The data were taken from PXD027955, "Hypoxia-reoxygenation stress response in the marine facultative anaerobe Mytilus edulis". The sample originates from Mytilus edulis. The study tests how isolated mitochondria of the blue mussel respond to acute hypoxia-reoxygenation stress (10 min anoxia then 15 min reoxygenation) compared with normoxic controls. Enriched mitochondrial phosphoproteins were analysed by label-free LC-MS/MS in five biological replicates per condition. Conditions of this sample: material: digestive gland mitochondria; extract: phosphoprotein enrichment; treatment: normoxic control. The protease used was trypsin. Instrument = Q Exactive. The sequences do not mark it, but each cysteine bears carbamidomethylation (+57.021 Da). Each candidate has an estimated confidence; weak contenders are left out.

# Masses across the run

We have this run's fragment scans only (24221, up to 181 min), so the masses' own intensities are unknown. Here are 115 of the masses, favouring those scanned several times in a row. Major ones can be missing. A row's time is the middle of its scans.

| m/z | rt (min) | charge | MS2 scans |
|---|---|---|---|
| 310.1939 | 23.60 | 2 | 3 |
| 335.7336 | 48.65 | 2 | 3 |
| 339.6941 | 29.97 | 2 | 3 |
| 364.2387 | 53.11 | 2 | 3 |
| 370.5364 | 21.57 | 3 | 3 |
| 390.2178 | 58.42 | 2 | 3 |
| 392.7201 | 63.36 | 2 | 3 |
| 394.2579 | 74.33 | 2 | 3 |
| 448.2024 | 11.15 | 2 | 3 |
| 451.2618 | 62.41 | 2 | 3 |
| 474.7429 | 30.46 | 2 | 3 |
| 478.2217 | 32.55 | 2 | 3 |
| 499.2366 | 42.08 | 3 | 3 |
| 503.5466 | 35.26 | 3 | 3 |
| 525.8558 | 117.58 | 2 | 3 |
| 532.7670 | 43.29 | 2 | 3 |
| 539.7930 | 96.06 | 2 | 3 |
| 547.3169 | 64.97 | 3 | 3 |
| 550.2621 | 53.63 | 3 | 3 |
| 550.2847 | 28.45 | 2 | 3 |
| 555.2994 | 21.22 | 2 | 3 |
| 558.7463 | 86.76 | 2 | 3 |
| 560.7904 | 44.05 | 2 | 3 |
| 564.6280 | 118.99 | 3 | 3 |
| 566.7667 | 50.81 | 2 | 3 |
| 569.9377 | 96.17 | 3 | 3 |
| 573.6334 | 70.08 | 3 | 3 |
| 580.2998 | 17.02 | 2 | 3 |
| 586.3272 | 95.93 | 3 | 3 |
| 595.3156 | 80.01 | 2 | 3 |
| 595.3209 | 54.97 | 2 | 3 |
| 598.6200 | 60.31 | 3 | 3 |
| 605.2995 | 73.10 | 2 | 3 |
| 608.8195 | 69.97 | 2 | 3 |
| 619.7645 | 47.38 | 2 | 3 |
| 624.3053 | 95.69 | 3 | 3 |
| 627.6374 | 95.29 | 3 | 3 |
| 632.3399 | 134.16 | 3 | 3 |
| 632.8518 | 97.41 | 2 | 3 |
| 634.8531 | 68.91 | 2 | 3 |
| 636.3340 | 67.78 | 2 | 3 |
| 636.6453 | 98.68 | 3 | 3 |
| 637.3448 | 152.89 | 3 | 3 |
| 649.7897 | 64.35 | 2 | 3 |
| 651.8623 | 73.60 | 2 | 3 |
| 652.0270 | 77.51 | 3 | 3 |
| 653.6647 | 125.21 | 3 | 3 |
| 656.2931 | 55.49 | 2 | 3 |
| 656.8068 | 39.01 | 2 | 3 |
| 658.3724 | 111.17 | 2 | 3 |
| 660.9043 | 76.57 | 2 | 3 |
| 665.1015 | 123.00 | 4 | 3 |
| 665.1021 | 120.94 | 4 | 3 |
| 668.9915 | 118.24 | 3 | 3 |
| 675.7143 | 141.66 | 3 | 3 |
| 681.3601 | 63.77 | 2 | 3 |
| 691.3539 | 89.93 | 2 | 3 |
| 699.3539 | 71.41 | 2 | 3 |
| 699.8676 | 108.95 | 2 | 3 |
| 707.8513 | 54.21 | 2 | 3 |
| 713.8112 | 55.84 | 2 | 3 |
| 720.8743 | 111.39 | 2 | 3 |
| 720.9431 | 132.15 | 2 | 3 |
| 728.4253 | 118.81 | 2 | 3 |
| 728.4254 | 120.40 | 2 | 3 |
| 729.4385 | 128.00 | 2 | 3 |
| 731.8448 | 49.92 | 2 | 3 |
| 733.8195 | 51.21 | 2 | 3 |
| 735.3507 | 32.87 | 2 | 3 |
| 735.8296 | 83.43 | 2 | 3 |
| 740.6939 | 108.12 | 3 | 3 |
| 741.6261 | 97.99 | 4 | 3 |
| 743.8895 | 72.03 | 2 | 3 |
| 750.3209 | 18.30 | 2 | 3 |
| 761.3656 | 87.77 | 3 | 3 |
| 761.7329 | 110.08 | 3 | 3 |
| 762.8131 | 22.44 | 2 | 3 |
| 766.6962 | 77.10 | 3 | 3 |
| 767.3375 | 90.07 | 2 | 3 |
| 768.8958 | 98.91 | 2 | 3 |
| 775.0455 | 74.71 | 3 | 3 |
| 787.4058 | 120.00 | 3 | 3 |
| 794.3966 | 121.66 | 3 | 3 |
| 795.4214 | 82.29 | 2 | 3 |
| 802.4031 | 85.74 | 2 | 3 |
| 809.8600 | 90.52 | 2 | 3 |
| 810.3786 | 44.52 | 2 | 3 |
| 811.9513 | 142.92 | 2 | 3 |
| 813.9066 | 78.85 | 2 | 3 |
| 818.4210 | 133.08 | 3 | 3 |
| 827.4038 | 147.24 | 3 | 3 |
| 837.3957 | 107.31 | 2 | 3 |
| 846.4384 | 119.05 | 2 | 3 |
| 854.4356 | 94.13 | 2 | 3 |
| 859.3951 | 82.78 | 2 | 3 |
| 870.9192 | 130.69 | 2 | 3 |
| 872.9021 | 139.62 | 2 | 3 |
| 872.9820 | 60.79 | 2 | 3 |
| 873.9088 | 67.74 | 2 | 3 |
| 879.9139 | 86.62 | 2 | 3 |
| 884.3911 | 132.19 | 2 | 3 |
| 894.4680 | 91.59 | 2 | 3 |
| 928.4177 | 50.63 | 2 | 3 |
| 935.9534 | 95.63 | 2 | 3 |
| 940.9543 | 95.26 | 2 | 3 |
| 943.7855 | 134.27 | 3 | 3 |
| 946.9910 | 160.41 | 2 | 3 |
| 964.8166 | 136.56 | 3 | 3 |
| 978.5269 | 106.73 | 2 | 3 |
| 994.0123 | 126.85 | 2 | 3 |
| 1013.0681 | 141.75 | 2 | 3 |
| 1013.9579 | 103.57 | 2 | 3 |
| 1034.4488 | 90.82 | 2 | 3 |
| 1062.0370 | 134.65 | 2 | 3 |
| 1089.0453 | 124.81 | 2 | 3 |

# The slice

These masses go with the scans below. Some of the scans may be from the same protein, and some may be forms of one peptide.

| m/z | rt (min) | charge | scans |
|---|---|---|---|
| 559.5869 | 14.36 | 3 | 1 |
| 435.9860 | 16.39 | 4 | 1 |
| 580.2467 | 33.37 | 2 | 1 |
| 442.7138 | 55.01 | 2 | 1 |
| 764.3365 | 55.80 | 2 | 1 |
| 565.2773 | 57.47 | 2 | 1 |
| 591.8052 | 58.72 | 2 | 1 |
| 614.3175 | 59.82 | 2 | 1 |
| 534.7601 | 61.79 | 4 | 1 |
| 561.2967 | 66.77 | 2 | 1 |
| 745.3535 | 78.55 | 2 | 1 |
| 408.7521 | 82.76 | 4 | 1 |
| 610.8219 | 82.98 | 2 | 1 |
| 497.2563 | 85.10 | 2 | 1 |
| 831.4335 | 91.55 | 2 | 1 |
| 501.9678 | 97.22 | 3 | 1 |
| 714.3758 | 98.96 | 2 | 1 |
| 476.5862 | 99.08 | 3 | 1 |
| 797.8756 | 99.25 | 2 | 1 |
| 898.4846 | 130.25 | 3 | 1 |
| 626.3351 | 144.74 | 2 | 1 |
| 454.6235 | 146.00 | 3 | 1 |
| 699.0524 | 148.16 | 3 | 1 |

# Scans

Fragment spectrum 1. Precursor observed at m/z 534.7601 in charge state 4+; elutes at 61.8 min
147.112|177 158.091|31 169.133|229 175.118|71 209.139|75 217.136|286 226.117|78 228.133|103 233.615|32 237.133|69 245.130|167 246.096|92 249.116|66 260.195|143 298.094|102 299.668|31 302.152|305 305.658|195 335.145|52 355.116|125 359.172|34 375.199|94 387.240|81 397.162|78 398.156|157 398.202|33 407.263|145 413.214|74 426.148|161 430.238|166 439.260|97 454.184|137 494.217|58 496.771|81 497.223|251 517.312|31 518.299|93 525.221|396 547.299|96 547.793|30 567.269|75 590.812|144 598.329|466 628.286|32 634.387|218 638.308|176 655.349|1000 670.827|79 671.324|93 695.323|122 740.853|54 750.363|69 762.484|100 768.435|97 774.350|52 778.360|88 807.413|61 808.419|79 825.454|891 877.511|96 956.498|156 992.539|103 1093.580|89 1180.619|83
Possible identities: {"AGCHVIGTCSTDDKVQFLK": "99%"}
From: PTGR3 (MEDL_757, A0A8S3PQQ4)
Fragment assignments: 525.221 is b5; 497.223 is a5; 634.387 is y5; 147.112 is y1; 638.308 is b6; 426.148 is b4; 398.156 is a4; 407.263 is y3; 590.812 is y10 2+; 260.195 is y2; 454.184 is int GCHV; 355.116 is int GCH; 695.323 is b7; 992.539 is y8; 762.484 is y6; 439.260 is y7 2+; 547.299 is y9 2+; 877.511 is y7; 375.199 is int VQF; 671.324 is y11 2+ isotope; 518.299 is y4-NH3; 1093.580 is y9; 778.360 is b8-H2O; 1180.619 is y10; 496.771 is y8 2+; 670.827 is y11 2+; 397.162 is int CHV; 740.853 is y13-H2O 2+; 517.312 is y4-H2O
Apparently also in the isolation window: IMGIGPAPASR, charge 2, m/z 535.29; its peaks: 175.118 is y1; 245.130 is b2; 302.152 is b3; 430.238 is y4; 598.329 is y6; 655.349 is y7; 768.435 is y8; 825.454 is y9; 956.498 is y10

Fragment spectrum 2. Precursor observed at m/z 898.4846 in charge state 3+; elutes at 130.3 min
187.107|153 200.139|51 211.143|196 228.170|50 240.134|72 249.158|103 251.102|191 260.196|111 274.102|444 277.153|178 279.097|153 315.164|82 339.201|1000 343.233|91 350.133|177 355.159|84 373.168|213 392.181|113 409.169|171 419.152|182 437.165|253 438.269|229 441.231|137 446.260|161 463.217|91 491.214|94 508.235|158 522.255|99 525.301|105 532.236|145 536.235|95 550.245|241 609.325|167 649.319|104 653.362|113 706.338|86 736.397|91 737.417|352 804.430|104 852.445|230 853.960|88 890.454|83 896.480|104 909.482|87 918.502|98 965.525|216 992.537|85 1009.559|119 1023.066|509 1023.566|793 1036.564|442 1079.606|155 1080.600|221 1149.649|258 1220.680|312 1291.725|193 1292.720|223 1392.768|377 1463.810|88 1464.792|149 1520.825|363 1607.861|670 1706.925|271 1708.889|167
Possible identities: {"VSADYLPLQVSGATAAIALDKYGELK": "99%"}
From: PTGR3 (MEDL_757, A0A8S3PQQ4)
Fragment assignments: 339.201 is int PLQ; 1023.566 is y20 2+ isotope; 1607.861 is y16; 1023.066 is y20 2+; 274.102 is int SAD; 1036.564 is y9; 1392.768 is y13; 1520.825 is y15; 737.417 is y6; 1220.680 is y11; 1706.925 is y17; 1149.649 is y10; 437.165 is int SADY; 852.445 is y7; 438.269 is int PLQV; 1292.720 is y12 isotope; 965.525 is y8; 373.168 is b4; 211.143 is int LP; 1291.725 is y12; 251.102 is int DY-CO; 277.153 is int YL; 350.133 is int ADY; 609.325 is y5; 446.260 is y4; 508.235 is a5; 1079.606 is y21 2+; 187.107 is b2; 279.097 is int DY; 392.181 is int DYL; 260.196 is y2; 525.301 is int PLQVS; 649.319 is b6; 804.430 is y16 2+; 249.158 is int YL-CO; 536.235 is b5; 463.217 is int ADYL; 853.960 is y17 2+; 1463.810 is y14; 909.482 is y18-NH3 2+; 355.159 is b4-H2O; 315.164 is int QVS; 240.134 is b3-H2O

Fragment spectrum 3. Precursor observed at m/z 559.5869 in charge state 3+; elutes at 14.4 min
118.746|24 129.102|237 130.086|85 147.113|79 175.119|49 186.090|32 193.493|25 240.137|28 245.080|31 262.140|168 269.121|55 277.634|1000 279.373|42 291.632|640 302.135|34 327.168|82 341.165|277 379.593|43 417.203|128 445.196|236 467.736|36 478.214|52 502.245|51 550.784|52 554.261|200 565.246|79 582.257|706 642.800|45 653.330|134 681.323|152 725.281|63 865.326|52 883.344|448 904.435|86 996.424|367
Possible identities: {"RAGCHVIGTCSTDDK": "99%"}
From: PTGR3 (MEDL_757, A0A8S3PQQ4)
Fragment assignments: 582.257 is b5; 291.632 is b5 2+; 883.344 is y8; 996.424 is y9; 341.165 is b6 2+; 129.102 is y1-H2O; 445.196 is b4; 554.261 is a5; 262.140 is y2; 681.323 is b6; 653.330 is a6; 417.203 is a4; 130.086 is y1-NH3; 147.113 is y1; 565.246 is y5; 725.281 is y6; 478.214 is y4; 467.736 is b9-H2O 2+

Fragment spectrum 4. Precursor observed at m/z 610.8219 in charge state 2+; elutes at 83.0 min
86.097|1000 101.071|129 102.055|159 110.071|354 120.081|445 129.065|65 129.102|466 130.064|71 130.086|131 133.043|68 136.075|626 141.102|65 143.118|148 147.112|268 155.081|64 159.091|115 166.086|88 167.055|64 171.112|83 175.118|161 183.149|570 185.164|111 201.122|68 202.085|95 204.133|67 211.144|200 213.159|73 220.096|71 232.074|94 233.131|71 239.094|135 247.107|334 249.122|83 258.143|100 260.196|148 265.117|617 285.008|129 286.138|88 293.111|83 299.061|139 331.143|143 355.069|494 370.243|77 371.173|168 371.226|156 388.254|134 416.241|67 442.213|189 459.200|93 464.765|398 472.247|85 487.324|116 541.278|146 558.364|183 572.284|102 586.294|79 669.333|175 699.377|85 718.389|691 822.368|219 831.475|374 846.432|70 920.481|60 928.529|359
Possible identities: {"EYPLCAVQLK": "99%"}
From: Nicastrin (MEDL_16307, A0A8S3R3I6)
Fragment assignments: 86.097 is immonium L/I; 718.389 is y6; 136.075 is immonium Y; 265.117 is a2; 183.149 is int PL-CO; 129.102 is y1-H2O; 464.765 is y8 2+; 831.475 is y7; 928.529 is y8; 147.112 is y1; 211.144 is int PL; 442.213 is int PLCA; 558.364 is y5; 669.333 is int PLCAVQ; 371.173 is int PLC; 102.055 is a1; 371.226 is y3-NH3; 143.118 is int AV-CO; 260.196 is y2; 541.278 is int PLCAV; 331.143 is int CAV; 388.254 is y3; 130.086 is y1-NH3; 101.071 is immonium Q; 487.324 is y4; 232.074 is int CA; 459.200 is int CAVQ; 171.112 is int AV; 293.111 is b2; 370.243 is y3-H2O; 133.043 is immonium C(cam); 416.241 is y7 2+

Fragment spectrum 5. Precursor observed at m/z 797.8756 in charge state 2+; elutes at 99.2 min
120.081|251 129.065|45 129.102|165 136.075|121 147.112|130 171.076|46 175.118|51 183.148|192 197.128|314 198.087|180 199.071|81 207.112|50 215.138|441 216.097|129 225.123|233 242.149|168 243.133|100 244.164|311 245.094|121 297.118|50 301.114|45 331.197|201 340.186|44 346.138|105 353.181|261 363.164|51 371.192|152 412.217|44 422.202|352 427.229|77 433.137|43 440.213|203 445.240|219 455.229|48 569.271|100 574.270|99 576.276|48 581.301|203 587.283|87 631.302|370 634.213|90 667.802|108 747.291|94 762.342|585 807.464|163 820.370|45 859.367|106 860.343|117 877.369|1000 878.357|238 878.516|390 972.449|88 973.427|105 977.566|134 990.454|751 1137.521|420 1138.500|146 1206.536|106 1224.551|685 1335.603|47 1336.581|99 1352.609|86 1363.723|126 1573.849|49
Possible identities: {"ELQSFIDMGENSPK": "99%"}
From: PTGR3 (MEDL_757, A0A8S3PQQ4)
Fragment assignments: 877.369 is y8; 990.454 is y9; 1224.551 is y11; 762.342 is y7; 215.138 is a2; 1137.521 is y10; 631.302 is y6; 244.164 is y2; 353.181 is b3-H2O; 120.081 is immonium F; 225.123 is b2-H2O; 445.240 is y4; 440.213 is b4-H2O; 331.197 is y3; 198.087 is int QS-H2O; 242.149 is int LQ; 129.102 is y1-H2O; 371.192 is b3; 147.112 is y1; 216.097 is int QS; 860.343 is y8-NH3; 667.802 is y12-H2O 2+; 1206.536 is y11-H2O; 973.427 is y9-NH3; 243.133 is b2; 972.449 is y9-H2O; 587.283 is b5-H2O; 1352.609 is y12; 427.229 is y4-H2O; 363.164 is int QSF; 301.114 is int GEN; 433.137 is int DMGE

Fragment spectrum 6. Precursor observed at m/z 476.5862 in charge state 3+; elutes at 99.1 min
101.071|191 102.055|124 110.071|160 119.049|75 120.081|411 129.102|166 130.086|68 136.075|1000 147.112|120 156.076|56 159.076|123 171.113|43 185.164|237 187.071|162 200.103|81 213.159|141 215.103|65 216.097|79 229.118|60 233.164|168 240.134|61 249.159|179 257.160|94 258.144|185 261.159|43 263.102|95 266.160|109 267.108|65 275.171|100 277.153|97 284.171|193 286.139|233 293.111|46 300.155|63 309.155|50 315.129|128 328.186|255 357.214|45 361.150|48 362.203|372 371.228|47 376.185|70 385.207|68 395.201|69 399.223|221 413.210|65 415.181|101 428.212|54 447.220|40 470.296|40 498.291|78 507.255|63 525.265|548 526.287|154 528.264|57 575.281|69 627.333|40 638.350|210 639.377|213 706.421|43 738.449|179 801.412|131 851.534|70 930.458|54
Possible identities: {"IVDAVEYLYSQK": "99%"}
From: PTGR3 (MEDL_757, A0A8S3PQQ4)
Fragment assignments: 136.075 is immonium Y; 525.265 is y4; 362.203 is y3; 328.186 is b3; 185.164 is a2; 286.139 is int VDA; 399.223 is b4; 638.350 is y5; 101.071 is immonium Q; 258.144 is y2-NH3; 249.159 is int YL-CO; 129.102 is y1-H2O; 187.071 is int DA; 213.159 is b2; 801.412 is y6; 102.055 is immonium E; 159.076 is int DA-CO; 147.112 is y1; 415.181 is int DAVE; 275.171 is y2; 277.153 is int YL; 257.160 is y2-H2O; 216.097 is int SQ; 498.291 is b5; 385.207 is int VDAV; 130.086 is y1-NH3; 215.103 is int VD; 507.255 is y4-H2O; 300.155 is int AVE; 229.118 is int VE; 930.458 is y7; 371.228 is a4; 293.111 is int EY; 171.113 is int AV; 627.333 is b6; 470.296 is a5

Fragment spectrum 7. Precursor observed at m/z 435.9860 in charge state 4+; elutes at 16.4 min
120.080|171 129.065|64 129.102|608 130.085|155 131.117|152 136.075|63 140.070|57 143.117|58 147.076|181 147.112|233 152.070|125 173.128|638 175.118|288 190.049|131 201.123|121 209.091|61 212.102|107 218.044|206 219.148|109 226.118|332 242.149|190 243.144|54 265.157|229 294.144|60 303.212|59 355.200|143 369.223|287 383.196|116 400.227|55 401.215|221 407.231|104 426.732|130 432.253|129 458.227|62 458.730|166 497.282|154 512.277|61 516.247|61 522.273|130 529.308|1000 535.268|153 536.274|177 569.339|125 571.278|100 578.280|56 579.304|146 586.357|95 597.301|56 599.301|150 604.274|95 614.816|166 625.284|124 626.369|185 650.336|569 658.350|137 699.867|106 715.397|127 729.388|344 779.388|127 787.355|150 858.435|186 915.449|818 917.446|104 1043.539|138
Possible identities: {"IQTVAANKGEAEPERK": "99%"}
From: CUL3 (MEDL_20679, A0A8S3RAM4)
Fragment assignments: 529.308 is y4; 915.449 is y8; 173.128 is int TV-CO; 129.102 is y1-H2O; 650.336 is y12 2+; 729.388 is y6; 147.112 is y1; 265.157 is y4 2+; 242.149 is b2; 858.435 is y7; 614.816 is y11 2+; 130.085 is y1-NH3; 1043.539 is y9; 658.350 is y5; 522.273 is y9 2+; 432.253 is y3; 201.123 is int TV; 699.867 is y13 2+; 458.227 is y8 2+; 512.277 is y4-NH3; 303.212 is y2; 243.144 is int NK

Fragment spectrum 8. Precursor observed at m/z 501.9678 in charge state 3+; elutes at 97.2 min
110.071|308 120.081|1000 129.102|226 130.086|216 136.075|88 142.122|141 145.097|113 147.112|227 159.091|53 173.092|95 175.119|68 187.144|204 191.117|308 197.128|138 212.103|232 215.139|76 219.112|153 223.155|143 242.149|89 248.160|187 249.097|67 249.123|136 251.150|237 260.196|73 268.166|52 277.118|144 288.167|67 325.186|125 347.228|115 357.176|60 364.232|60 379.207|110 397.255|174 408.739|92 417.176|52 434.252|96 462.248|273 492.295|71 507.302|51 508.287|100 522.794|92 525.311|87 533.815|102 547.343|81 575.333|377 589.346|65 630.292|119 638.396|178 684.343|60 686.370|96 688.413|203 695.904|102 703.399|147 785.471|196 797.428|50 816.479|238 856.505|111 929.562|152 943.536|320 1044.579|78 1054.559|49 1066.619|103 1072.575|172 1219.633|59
Possible identities: {"LPNLHLIQLDVTK": "99%"}
From: E1.1.1.30 (MEDL_68678, A0A8S3VJH1)
Fragment assignments: 575.333 is b5; 110.071 is immonium H; 462.248 is int PNLH; 816.479 is y7; 147.112 is y1; 129.102 is y1-H2O; 130.086 is y1-NH3; 688.413 is b6; 248.160 is y2; 929.562 is b8; 703.399 is y6; 325.186 is b3; 347.228 is y3; 1066.619 is y9; 695.904 is y12 2+; 533.815 is y9 2+; 686.370 is y6-NH3; 408.739 is y7 2+; 492.295 is int HLIQ; 288.167 is b5 2+; 357.176 is int QLD; 364.232 is int LHL
Apparently also in the isolation window: ITAFESAFLQHIK, charge 3, m/z 502.28; its peaks: 215.139 is b2; 260.196 is y2; 397.255 is y3; 525.311 is y4; 638.396 is y5; 856.505 is y7; 943.536 is y8; 1072.575 is y9

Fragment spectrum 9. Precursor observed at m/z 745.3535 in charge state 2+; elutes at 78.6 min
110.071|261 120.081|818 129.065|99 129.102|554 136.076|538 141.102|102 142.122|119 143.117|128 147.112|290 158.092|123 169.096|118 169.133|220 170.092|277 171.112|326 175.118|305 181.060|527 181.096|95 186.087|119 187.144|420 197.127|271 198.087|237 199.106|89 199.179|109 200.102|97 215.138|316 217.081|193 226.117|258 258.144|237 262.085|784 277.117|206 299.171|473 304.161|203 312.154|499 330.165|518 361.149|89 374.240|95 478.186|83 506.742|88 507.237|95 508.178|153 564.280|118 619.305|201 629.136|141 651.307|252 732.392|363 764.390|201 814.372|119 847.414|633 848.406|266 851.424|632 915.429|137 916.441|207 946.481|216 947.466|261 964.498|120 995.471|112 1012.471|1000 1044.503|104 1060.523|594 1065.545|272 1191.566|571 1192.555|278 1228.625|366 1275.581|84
Possible identities: {"NM(+15.99)YTISFQDVQK": "99%"}
From: Transglutaminase-like domain-containing protein (MEDL_2369, A0A8S3PUC9)
Fragment assignments: 120.081 is immonium F; 262.085 is b2; 851.424 is y7; 129.102 is y1-H2O; 136.076 is immonium Y; 1228.625 is y10; 147.112 is y1; 1065.545 is y9; 947.466 is y8-NH3; 198.087 is b2-CH4SO; 258.144 is y2-NH3; 946.481 is y8-H2O; 764.390 is y6; 508.178 is b4-H2O; 964.498 is y8; 374.240 is y3; 361.149 is b3-CH4SO

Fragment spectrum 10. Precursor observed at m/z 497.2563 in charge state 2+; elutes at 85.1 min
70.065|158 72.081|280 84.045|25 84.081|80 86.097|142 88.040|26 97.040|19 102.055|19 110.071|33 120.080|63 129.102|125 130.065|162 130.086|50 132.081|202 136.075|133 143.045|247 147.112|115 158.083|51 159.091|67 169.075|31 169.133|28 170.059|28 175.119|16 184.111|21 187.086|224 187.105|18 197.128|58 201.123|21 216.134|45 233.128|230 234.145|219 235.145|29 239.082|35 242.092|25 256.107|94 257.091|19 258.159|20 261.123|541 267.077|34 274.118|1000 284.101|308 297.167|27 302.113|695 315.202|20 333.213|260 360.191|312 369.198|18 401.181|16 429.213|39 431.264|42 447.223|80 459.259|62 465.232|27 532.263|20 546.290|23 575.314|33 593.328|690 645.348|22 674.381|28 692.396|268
Possible identities: {"DWVPYVSK": "99%"}
From: PTGR3 (MEDL_757, A0A8S3PQQ4)
Fragment assignments: 274.118 is a2; 302.113 is b2; 593.328 is y5; 261.123 is int PY; 360.191 is int VPY; 284.101 is b2-H2O; 72.081 is immonium V; 692.396 is y6; 333.213 is y3; 233.128 is int PY-CO; 234.145 is y2; 70.065 is immonium P; 136.075 is immonium Y; 129.102 is y1-H2O; 147.112 is y1; 84.081 is immonium K-NH3; 447.223 is int PYVS; 159.091 is immonium W; 459.259 is int VPYV; 197.128 is int VP; 130.086 is y1-NH3; 216.134 is y2-H2O; 575.314 is y5-H2O; 674.381 is y6-H2O; 169.133 is int VP-CO; 297.167 is y5 2+; 88.040 is a1; 315.202 is y3-H2O; 187.105 is int VS; 401.181 is b3

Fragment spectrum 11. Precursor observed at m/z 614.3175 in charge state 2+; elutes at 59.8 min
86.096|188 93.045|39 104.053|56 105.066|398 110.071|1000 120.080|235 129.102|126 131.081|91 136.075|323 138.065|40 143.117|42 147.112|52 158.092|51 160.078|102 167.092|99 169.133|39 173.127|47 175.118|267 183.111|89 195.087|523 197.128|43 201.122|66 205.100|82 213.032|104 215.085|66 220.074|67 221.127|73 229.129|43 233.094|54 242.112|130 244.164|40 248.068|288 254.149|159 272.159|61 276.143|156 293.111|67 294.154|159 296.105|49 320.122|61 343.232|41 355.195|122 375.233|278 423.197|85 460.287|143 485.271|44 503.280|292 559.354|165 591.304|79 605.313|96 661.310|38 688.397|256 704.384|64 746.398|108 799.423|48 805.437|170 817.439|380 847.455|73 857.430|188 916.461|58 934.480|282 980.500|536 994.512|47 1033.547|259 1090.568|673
Possible identities: {"HGVETLTDSLR": "99%"}
From: E1.1.1.30 (MEDL_68678, A0A8S3VJH1)
Fragment assignments: 110.071 is immonium H; 1090.568 is y10; 195.087 is b2; 934.480 is y8; 375.233 is y3; 175.118 is y1; 1033.547 is y9; 86.096 is immonium L/I; 805.437 is y7; 294.154 is b3; 276.143 is b3-H2O; 167.092 is a2; 605.313 is precursor-H2O 2+; 183.111 is int SL-H2O; 423.197 is b4; 591.304 is y5; 201.122 is int SL; 704.384 is y6; 916.461 is y8-H2O; 158.092 is y1-NH3; 173.127 is int SL-CO

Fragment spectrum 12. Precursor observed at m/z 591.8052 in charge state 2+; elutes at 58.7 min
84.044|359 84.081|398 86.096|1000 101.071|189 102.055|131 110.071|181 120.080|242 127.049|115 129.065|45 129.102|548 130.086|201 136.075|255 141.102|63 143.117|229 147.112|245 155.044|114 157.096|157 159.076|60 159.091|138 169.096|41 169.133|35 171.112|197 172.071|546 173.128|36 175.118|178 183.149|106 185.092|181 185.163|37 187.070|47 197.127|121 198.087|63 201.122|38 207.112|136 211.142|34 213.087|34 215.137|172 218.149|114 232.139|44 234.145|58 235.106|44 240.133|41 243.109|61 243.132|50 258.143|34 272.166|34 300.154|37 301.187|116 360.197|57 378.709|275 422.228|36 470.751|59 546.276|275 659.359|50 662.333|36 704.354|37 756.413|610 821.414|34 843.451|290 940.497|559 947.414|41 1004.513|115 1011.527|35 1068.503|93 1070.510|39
Possible identities: {"GNAPSPLWQGR": "99%"}
From: SLC5A6 (MEDL_6259, A0A8S3Q3W2)
Fragment assignments: 86.096 is immonium L/I; 756.413 is y6; 940.497 is y8; 172.071 is b2; 84.044 is immonium Q-NH3; 843.451 is y7; 546.276 is y4; 378.709 is y6 2+; 101.071 is immonium Q; 185.092 is int PS; 175.118 is y1; 157.096 is int PS-CO; 159.091 is immonium W; 155.044 is b2-NH3; 183.149 is int PL-CO; 141.102 is int AP-CO; 243.109 is b3; 470.751 is y8 2+; 360.197 is y3; 659.359 is y5; 232.139 is y2; 169.096 is int AP; 422.228 is y7 2+; 1011.527 is y9; 211.142 is int PL

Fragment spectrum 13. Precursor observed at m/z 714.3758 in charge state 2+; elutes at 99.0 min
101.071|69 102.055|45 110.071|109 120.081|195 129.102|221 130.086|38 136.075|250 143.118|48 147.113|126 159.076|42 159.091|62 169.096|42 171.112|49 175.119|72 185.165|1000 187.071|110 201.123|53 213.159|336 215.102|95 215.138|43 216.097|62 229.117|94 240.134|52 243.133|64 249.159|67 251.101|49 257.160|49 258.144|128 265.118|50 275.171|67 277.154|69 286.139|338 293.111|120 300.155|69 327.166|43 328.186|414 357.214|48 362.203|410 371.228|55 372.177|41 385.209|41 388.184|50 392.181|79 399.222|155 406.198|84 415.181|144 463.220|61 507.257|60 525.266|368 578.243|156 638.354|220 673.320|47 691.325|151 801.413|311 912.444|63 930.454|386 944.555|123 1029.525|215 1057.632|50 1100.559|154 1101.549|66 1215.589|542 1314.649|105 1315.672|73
The same neutral mass as scan 6, at another charge and at about the same time. The peaks in common include that scan's b4, y1, y2, y3, y4, y5, y6 and y7.
Possible identities: {"IVDAVEYLYSQK": "99%"}
From: PTGR3 (MEDL_757, A0A8S3PQQ4)
Fragment assignments: 185.165 is a2; 1215.589 is y10; 328.186 is b3; 362.203 is y3; 930.454 is y7; 525.266 is y4; 286.139 is int VDA; 213.159 is b2; 801.413 is y6; 136.075 is immonium Y; 129.102 is y1-H2O; 638.354 is y5; 1029.525 is y8; 399.222 is b4; 1100.559 is y9; 415.181 is int DAVE; 258.144 is y2-NH3; 147.113 is y1; 293.111 is int EY; 187.071 is int DA; 1314.649 is y11; 215.102 is int VD; 229.117 is int VE; 406.198 is int EYL; 392.181 is int VEY; 277.154 is int YL; 300.155 is int AVE; 101.071 is immonium Q; 249.159 is int YL-CO; 275.171 is y2; 912.444 is y7-H2O; 216.097 is int SQ; 463.220 is int AVEY; 507.257 is y4-H2O; 371.228 is a4; 201.123 is int VE-CO; 265.118 is int EY-CO; 388.184 is int EYL-H2O; 251.101 is int YS; 171.112 is int AV; 257.160 is y2-H2O; 143.118 is int AV-CO; 102.055 is immonium E; 159.076 is int DA-CO; 385.209 is int VDAV; 130.086 is y1-NH3

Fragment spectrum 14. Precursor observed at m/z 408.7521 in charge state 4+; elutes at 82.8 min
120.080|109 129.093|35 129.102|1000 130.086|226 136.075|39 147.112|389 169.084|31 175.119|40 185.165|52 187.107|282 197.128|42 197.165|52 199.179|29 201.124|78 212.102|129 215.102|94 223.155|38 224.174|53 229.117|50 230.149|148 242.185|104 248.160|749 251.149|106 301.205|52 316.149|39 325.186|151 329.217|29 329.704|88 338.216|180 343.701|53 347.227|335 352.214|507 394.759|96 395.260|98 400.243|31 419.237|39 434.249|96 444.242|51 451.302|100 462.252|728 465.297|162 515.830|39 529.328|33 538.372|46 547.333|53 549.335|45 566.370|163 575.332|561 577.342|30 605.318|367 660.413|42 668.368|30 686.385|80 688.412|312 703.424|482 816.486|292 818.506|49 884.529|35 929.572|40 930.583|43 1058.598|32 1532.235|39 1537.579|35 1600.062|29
Relative to scan 8, this peptide measures about 128.10 Da heavier. Recurring here: scan 8's y1, y2, y3 and y7. Moved by the same mass, divided by the ion's charge: that scan's b5 to 703.424 (b6 here), b5 2+ to 352.214 (b6 2+ here).
Possible identities: {"KLPNLHLIQLDVTK": "99%"}
From: E1.1.1.30 (MEDL_68678, A0A8S3VJH1)
Fragment assignments: 129.102 is y1-H2O; 248.160 is y2; 462.252 is y4; 575.332 is y5; 352.214 is b6 2+; 703.424 is b6; 147.112 is y1; 347.227 is y3; 688.412 is int PNLHLI; 816.486 is y7; 187.107 is int DV-CO; 130.086 is y1-NH3; 566.370 is b5; 465.297 is b8 2+; 325.186 is int LPN; 230.149 is y2-H2O; 212.102 is int PN; 251.149 is int LH; 242.185 is b2; 215.102 is int DV; 201.124 is int VT; 343.701 is b6-NH3 2+; 224.174 is b2-H2O; 444.242 is y4-H2O; 229.117 is int LD; 538.372 is a5; 549.335 is b5-NH3; 930.583 is y8 isotope; 929.572 is y8; 316.149 is int DVT; 223.155 is int LH-CO; 529.328 is b9 2+; 400.243 is b7-NH3 2+; 329.217 is y3-H2O

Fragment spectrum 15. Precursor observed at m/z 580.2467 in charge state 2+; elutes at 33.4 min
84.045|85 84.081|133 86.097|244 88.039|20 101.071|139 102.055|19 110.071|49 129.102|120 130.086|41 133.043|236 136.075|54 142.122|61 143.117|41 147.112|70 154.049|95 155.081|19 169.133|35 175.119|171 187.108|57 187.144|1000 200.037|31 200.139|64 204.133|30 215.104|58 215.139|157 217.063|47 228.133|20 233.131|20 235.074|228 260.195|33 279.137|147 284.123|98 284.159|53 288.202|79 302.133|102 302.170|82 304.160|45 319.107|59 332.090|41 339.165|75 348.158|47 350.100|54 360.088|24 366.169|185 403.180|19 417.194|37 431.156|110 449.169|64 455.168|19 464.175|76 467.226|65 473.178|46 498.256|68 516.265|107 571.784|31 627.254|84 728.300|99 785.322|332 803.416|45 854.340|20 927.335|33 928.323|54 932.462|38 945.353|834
Possible identities: {"TICGTCYER": "99%"}
From: Large ribosomal subunit protein bL32m (MEDL_62469, A0A8S3V3A2)
Fragment assignments: 187.144 is a2; 945.353 is y7; 785.322 is y6; 86.097 is immonium L/I; 133.043 is immonium C(cam); 175.119 is y1; 215.139 is b2; 728.300 is y5; 84.045 is immonium E-H2O; 627.254 is y4; 464.175 is y7-H2O 2+; 467.226 is y3; 319.107 is int CGT; 928.323 is y7-NH3; 136.075 is immonium Y; 473.178 is y7 2+; 304.160 is y2; 927.335 is y7-H2O; 102.055 is immonium E

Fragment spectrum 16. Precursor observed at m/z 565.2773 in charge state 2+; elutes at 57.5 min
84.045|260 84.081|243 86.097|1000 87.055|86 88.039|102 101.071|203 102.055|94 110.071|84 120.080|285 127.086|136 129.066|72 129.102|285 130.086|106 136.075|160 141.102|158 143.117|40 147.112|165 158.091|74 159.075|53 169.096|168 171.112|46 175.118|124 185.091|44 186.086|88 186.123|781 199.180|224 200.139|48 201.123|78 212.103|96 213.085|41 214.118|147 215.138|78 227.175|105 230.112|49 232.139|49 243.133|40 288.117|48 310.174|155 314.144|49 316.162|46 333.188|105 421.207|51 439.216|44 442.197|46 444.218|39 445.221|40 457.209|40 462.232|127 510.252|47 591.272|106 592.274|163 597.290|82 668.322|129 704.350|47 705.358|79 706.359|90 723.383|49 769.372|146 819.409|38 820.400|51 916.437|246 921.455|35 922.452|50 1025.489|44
Possible identities: {"NVFTASAEYK": "99%"}
From: Transglutaminase-like domain-containing protein (MEDL_2369, A0A8S3PUC9)
Fragment assignments: 186.123 is a2; 120.080 is immonium F; 129.102 is y1-H2O; 84.045 is immonium E-H2O; 916.437 is y8; 84.081 is immonium K-NH3; 147.112 is y1; 136.075 is immonium Y; 310.174 is y2; 214.118 is b2; 769.372 is y7; 668.322 is y6; 462.232 is b4; 130.086 is y1-NH3; 333.188 is a3; 212.103 is int ASA-H2O; 102.055 is immonium E; 87.055 is a1; 597.290 is y5; 421.207 is y3-H2O; 230.112 is int ASA; 288.117 is int SAE; 510.252 is y4; 439.216 is y3; 444.218 is b4-H2O

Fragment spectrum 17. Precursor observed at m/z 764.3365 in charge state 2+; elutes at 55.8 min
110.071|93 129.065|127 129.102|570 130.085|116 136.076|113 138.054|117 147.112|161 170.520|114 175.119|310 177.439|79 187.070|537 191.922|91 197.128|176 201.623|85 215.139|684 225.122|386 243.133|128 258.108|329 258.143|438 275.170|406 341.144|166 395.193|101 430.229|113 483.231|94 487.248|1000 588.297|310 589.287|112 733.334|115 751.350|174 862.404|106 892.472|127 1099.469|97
Possible identities: {"ELGEAM(+15.99)EYTPDQK with an M+1 precursor": "99%"}
From: Large ribosomal subunit protein bL32m (MEDL_62469, A0A8S3V3A2)
Fragment assignments: 487.248 is y4; 215.139 is a2; 129.102 is y1-H2O; 187.070 is int GE; 258.143 is y2-NH3; 275.170 is y2; 225.122 is b2-H2O; 258.108 is int GEA; 588.297 is y5; 751.350 is y6; 341.144 is int PDQ; 147.112 is y1; 243.133 is b2; 130.085 is y1-NH3; 136.076 is immonium Y

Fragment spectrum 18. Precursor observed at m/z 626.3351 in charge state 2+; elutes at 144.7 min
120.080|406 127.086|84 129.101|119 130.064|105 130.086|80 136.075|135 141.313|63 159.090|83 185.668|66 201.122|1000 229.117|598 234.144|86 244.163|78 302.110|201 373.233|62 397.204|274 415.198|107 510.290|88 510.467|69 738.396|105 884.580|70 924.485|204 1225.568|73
Possible identities: {"DLVWDLIYSK": "99%"}
From: Transglutaminase-like domain-containing protein (MEDL_2369, A0A8S3PUC9)
Fragment assignments: 201.122 is a2; 229.117 is b2; 397.204 is y3; 924.485 is y7; 302.110 is int WD; 136.075 is immonium Y; 129.101 is y1-H2O; 415.198 is int WDL; 738.396 is y6; 510.290 is y4; 234.144 is y2; 159.090 is immonium W; 130.086 is y1-NH3

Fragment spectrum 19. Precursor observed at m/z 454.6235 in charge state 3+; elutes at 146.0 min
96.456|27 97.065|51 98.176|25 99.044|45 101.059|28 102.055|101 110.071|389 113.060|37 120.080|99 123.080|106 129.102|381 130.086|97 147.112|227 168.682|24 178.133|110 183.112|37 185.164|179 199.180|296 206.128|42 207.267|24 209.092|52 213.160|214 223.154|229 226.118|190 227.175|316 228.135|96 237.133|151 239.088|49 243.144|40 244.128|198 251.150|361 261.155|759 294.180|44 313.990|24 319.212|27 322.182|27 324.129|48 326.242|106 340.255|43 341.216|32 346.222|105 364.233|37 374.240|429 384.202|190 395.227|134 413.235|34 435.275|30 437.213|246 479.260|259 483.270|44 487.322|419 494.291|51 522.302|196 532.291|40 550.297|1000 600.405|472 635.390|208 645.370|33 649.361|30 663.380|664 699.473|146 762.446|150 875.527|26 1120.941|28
Possible identities: {"QHLARRLLLNK": "90%"}
From: CUL3 (MEDL_20679, A0A8S3RAM4)
Fragment assignments: 261.155 is y2; 600.405 is y5; 374.240 is y3; 487.322 is y4; 110.071 is immonium H; 129.102 is y1-H2O; 147.112 is y1; 244.128 is y2-NH3; 762.446 is b6; 130.086 is y1-NH3; 243.144 is y2-H2O; 341.216 is int LLN; 875.527 is b7

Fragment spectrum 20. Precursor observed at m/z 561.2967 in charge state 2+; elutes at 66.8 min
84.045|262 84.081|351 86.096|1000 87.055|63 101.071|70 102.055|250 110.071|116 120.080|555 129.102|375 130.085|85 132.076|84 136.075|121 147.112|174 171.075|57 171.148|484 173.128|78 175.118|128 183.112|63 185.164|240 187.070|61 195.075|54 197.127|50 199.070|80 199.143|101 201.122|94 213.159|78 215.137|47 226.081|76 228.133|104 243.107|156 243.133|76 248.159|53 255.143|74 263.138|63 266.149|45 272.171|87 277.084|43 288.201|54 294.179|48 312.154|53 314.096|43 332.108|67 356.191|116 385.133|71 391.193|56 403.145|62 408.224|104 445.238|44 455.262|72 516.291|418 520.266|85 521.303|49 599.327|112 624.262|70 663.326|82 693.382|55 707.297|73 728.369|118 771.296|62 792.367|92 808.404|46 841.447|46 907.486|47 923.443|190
Possible identities: {"VVDDTAINFK": "99%"}
From: Carboxypeptidase (MEDL_64430, A0A8S3V8J4)
Fragment assignments: 86.096 is immonium L/I; 120.080 is immonium F; 171.148 is a2; 129.102 is y1-H2O; 84.081 is immonium K-NH3; 923.443 is y8; 147.112 is y1; 408.224 is y3; 199.143 is b2; 130.085 is y1-NH3; 332.108 is int DDT; 87.055 is immonium N; 403.145 is int DDTA; 391.193 is y3-NH3; 693.382 is y6; 521.303 is y4; 294.179 is y2; 314.096 is int DDT-H2O

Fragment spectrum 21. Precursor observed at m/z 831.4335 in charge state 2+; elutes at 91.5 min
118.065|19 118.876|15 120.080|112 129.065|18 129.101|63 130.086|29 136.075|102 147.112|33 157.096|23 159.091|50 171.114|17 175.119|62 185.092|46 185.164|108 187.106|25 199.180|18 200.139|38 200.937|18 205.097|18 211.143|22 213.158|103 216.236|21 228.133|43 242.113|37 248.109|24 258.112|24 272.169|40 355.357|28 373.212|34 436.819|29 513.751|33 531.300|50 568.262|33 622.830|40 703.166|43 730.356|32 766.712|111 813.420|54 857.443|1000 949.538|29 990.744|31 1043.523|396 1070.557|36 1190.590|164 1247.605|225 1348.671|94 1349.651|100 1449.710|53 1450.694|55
Possible identities: {"VLTTGFWPTQSATPR": "99%"}
From: CUL3 (MEDL_20679, A0A8S3RAM4)
Fragment assignments: 857.443 is y8; 1043.523 is y9; 1247.605 is y11; 1190.590 is y10; 120.080 is immonium F; 185.164 is a2; 213.158 is b2; 1348.671 is y12; 175.119 is y1; 1449.710 is y13; 159.091 is immonium W; 272.169 is y2; 373.212 is y3; 513.751 is y9-NH3 2+; 205.097 is int GF

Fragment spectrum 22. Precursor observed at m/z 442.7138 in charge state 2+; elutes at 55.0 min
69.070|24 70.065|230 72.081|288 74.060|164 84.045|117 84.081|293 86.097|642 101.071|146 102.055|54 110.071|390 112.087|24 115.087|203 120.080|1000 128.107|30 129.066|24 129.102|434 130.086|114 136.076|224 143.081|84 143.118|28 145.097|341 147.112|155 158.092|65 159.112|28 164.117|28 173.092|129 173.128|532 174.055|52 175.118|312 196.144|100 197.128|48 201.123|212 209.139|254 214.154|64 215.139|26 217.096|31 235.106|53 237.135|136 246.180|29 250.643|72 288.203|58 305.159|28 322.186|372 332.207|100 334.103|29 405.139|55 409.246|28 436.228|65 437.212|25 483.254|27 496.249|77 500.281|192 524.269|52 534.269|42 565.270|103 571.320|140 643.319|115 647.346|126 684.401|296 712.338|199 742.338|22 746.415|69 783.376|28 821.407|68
Possible identities: {"TAFENFR": "90%"}
From: CUL3 (MEDL_20679, A0A8S3RAM4)
Fragment assignments: 120.080 is immonium F; 322.186 is y2; 145.097 is a2; 175.118 is y1; 712.338 is y5; 74.060 is a1; 173.092 is b2; 84.045 is immonium E-H2O; 565.270 is y4; 158.092 is y1-NH3; 436.228 is y3; 102.055 is immonium E; 305.159 is y2-NH3; 783.376 is y6; 112.087 is immonium R-NH3

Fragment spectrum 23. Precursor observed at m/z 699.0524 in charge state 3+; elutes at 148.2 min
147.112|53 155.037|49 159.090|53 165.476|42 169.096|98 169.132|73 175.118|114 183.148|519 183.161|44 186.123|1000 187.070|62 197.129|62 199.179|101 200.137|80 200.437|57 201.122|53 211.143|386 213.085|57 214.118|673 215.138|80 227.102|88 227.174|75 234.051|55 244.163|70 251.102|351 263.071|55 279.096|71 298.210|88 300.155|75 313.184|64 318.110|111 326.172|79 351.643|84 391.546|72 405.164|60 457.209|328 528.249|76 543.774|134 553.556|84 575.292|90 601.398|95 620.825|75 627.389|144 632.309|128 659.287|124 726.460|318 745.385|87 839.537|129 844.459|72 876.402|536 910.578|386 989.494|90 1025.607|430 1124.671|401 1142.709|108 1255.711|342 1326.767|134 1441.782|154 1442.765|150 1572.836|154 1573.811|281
Possible identities: {"NVVPIMDAMVDALVNIRPK": "99%"}
From: E1.1.1.30 (MEDL_68678, A0A8S3VJH1)
Fragment assignments: 186.123 is a2; 214.118 is b2; 183.148 is int PI-CO; 1025.607 is y9; 1124.671 is y10; 910.578 is y8; 211.143 is int PI; 1255.711 is y11; 457.209 is int PIMD; 726.460 is y6; 1441.782 is y13; 1572.836 is y14; 627.389 is y5; 1326.767 is y12; 839.537 is y7; 659.287 is int PIMDAM; 318.110 is int MDA; 528.249 is int PIMDA; 300.155 is int DAL; 169.132 is int VP-CO; 244.163 is y2; 313.184 is b3; 197.129 is int VP; 187.070 is int DA; 147.112 is y1

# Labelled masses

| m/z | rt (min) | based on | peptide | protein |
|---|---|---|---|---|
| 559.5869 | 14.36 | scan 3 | RAGCHVIGTCSTDDK | PTGR3 (A0A8S3PQQ4) |
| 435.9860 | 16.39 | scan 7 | IQTVAANKGEAEPERK | CUL3 (A0A8S3RAM4) |
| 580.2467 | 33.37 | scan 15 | TICGTCYER | Large ribosomal subunit protein bL32m (A0A8S3V3A2) |
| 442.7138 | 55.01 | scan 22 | TAFENFR | CUL3 (A0A8S3RAM4) |
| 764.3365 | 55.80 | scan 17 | ELGEAM(+15.99)EYTPDQK with an M+1 precursor | Large ribosomal subunit protein bL32m (A0A8S3V3A2) |
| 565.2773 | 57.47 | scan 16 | NVFTASAEYK | Transglutaminase-like domain-containing protein (A0A8S3PUC9) |
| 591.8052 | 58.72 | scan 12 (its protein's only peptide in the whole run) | GNAPSPLWQGR | SLC5A6 (A0A8S3Q3W2) (rests on one peptide) |
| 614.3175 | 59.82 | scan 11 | HGVETLTDSLR | E1.1.1.30 (A0A8S3VJH1) |
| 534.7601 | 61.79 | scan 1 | AGCHVIGTCSTDDKVQFLK | PTGR3 (A0A8S3PQQ4) |
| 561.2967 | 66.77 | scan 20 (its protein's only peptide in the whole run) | VVDDTAINFK | Carboxypeptidase (A0A8S3V8J4) (rests on one peptide) |
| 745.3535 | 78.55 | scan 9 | NM(+15.99)YTISFQDVQK | Transglutaminase-like domain-containing protein (A0A8S3PUC9) |
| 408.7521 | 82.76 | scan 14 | KLPNLHLIQLDVTK | E1.1.1.30 (A0A8S3VJH1) |
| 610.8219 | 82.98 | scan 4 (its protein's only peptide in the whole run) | EYPLCAVQLK | Nicastrin (A0A8S3R3I6) (rests on one peptide) |
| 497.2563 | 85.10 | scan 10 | DWVPYVSK | PTGR3 (A0A8S3PQQ4) |
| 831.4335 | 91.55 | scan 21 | VLTTGFWPTQSATPR | CUL3 (A0A8S3RAM4) |
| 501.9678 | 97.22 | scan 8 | LPNLHLIQLDVTK | E1.1.1.30 (A0A8S3VJH1) |
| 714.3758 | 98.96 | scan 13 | IVDAVEYLYSQK | PTGR3 (A0A8S3PQQ4) |
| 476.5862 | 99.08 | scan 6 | IVDAVEYLYSQK | PTGR3 (A0A8S3PQQ4) |
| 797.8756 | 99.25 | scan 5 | ELQSFIDMGENSPK | PTGR3 (A0A8S3PQQ4) |
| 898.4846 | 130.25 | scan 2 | VSADYLPLQVSGATAAIALDKYGELK | PTGR3 (A0A8S3PQQ4) |
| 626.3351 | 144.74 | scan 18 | DLVWDLIYSK | Transglutaminase-like domain-containing protein (A0A8S3PUC9) |
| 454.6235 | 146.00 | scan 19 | QHLARRLLLNK | CUL3 (A0A8S3RAM4) |
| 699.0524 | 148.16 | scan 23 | NVVPIMDAMVDALVNIRPK | E1.1.1.30 (A0A8S3VJH1) |

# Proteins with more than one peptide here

- Scans 1, 2, 3, 5, 6, 10 and 13: 6 peptides of PTGR3 (MEDL_757, A0A8S3PQQ4). These scans cover residues 120-145, 169-188, 585-592, 601-614 and 623-634 of its 651 residues.
- Scans 7, 19, 21 and 22: 4 peptides of CUL3 (MEDL_20679, A0A8S3RAM4). These scans cover residues 427-437, 500-514, 523-529 and 661-676 of its 765 residues.
- Scans 8, 11, 14 and 23: 4 peptides of E1.1.1.30 (MEDL_68678, A0A8S3VJH1). These scans cover residues 104-117, 210-220 and 299-317 of its 366 residues.
- Scans 9, 16 and 18: 3 peptides of Transglutaminase-like domain-containing protein (MEDL_2369, A0A8S3PUC9). These scans cover residues 88-99, 333-342 and 665-674 of its 868 residues.
- Scans 15 and 17: 2 peptides of Large ribosomal subunit protein bL32m (MEDL_62469, A0A8S3V3A2). These scans cover residues 112-120 and 131-143 of its 187 residues.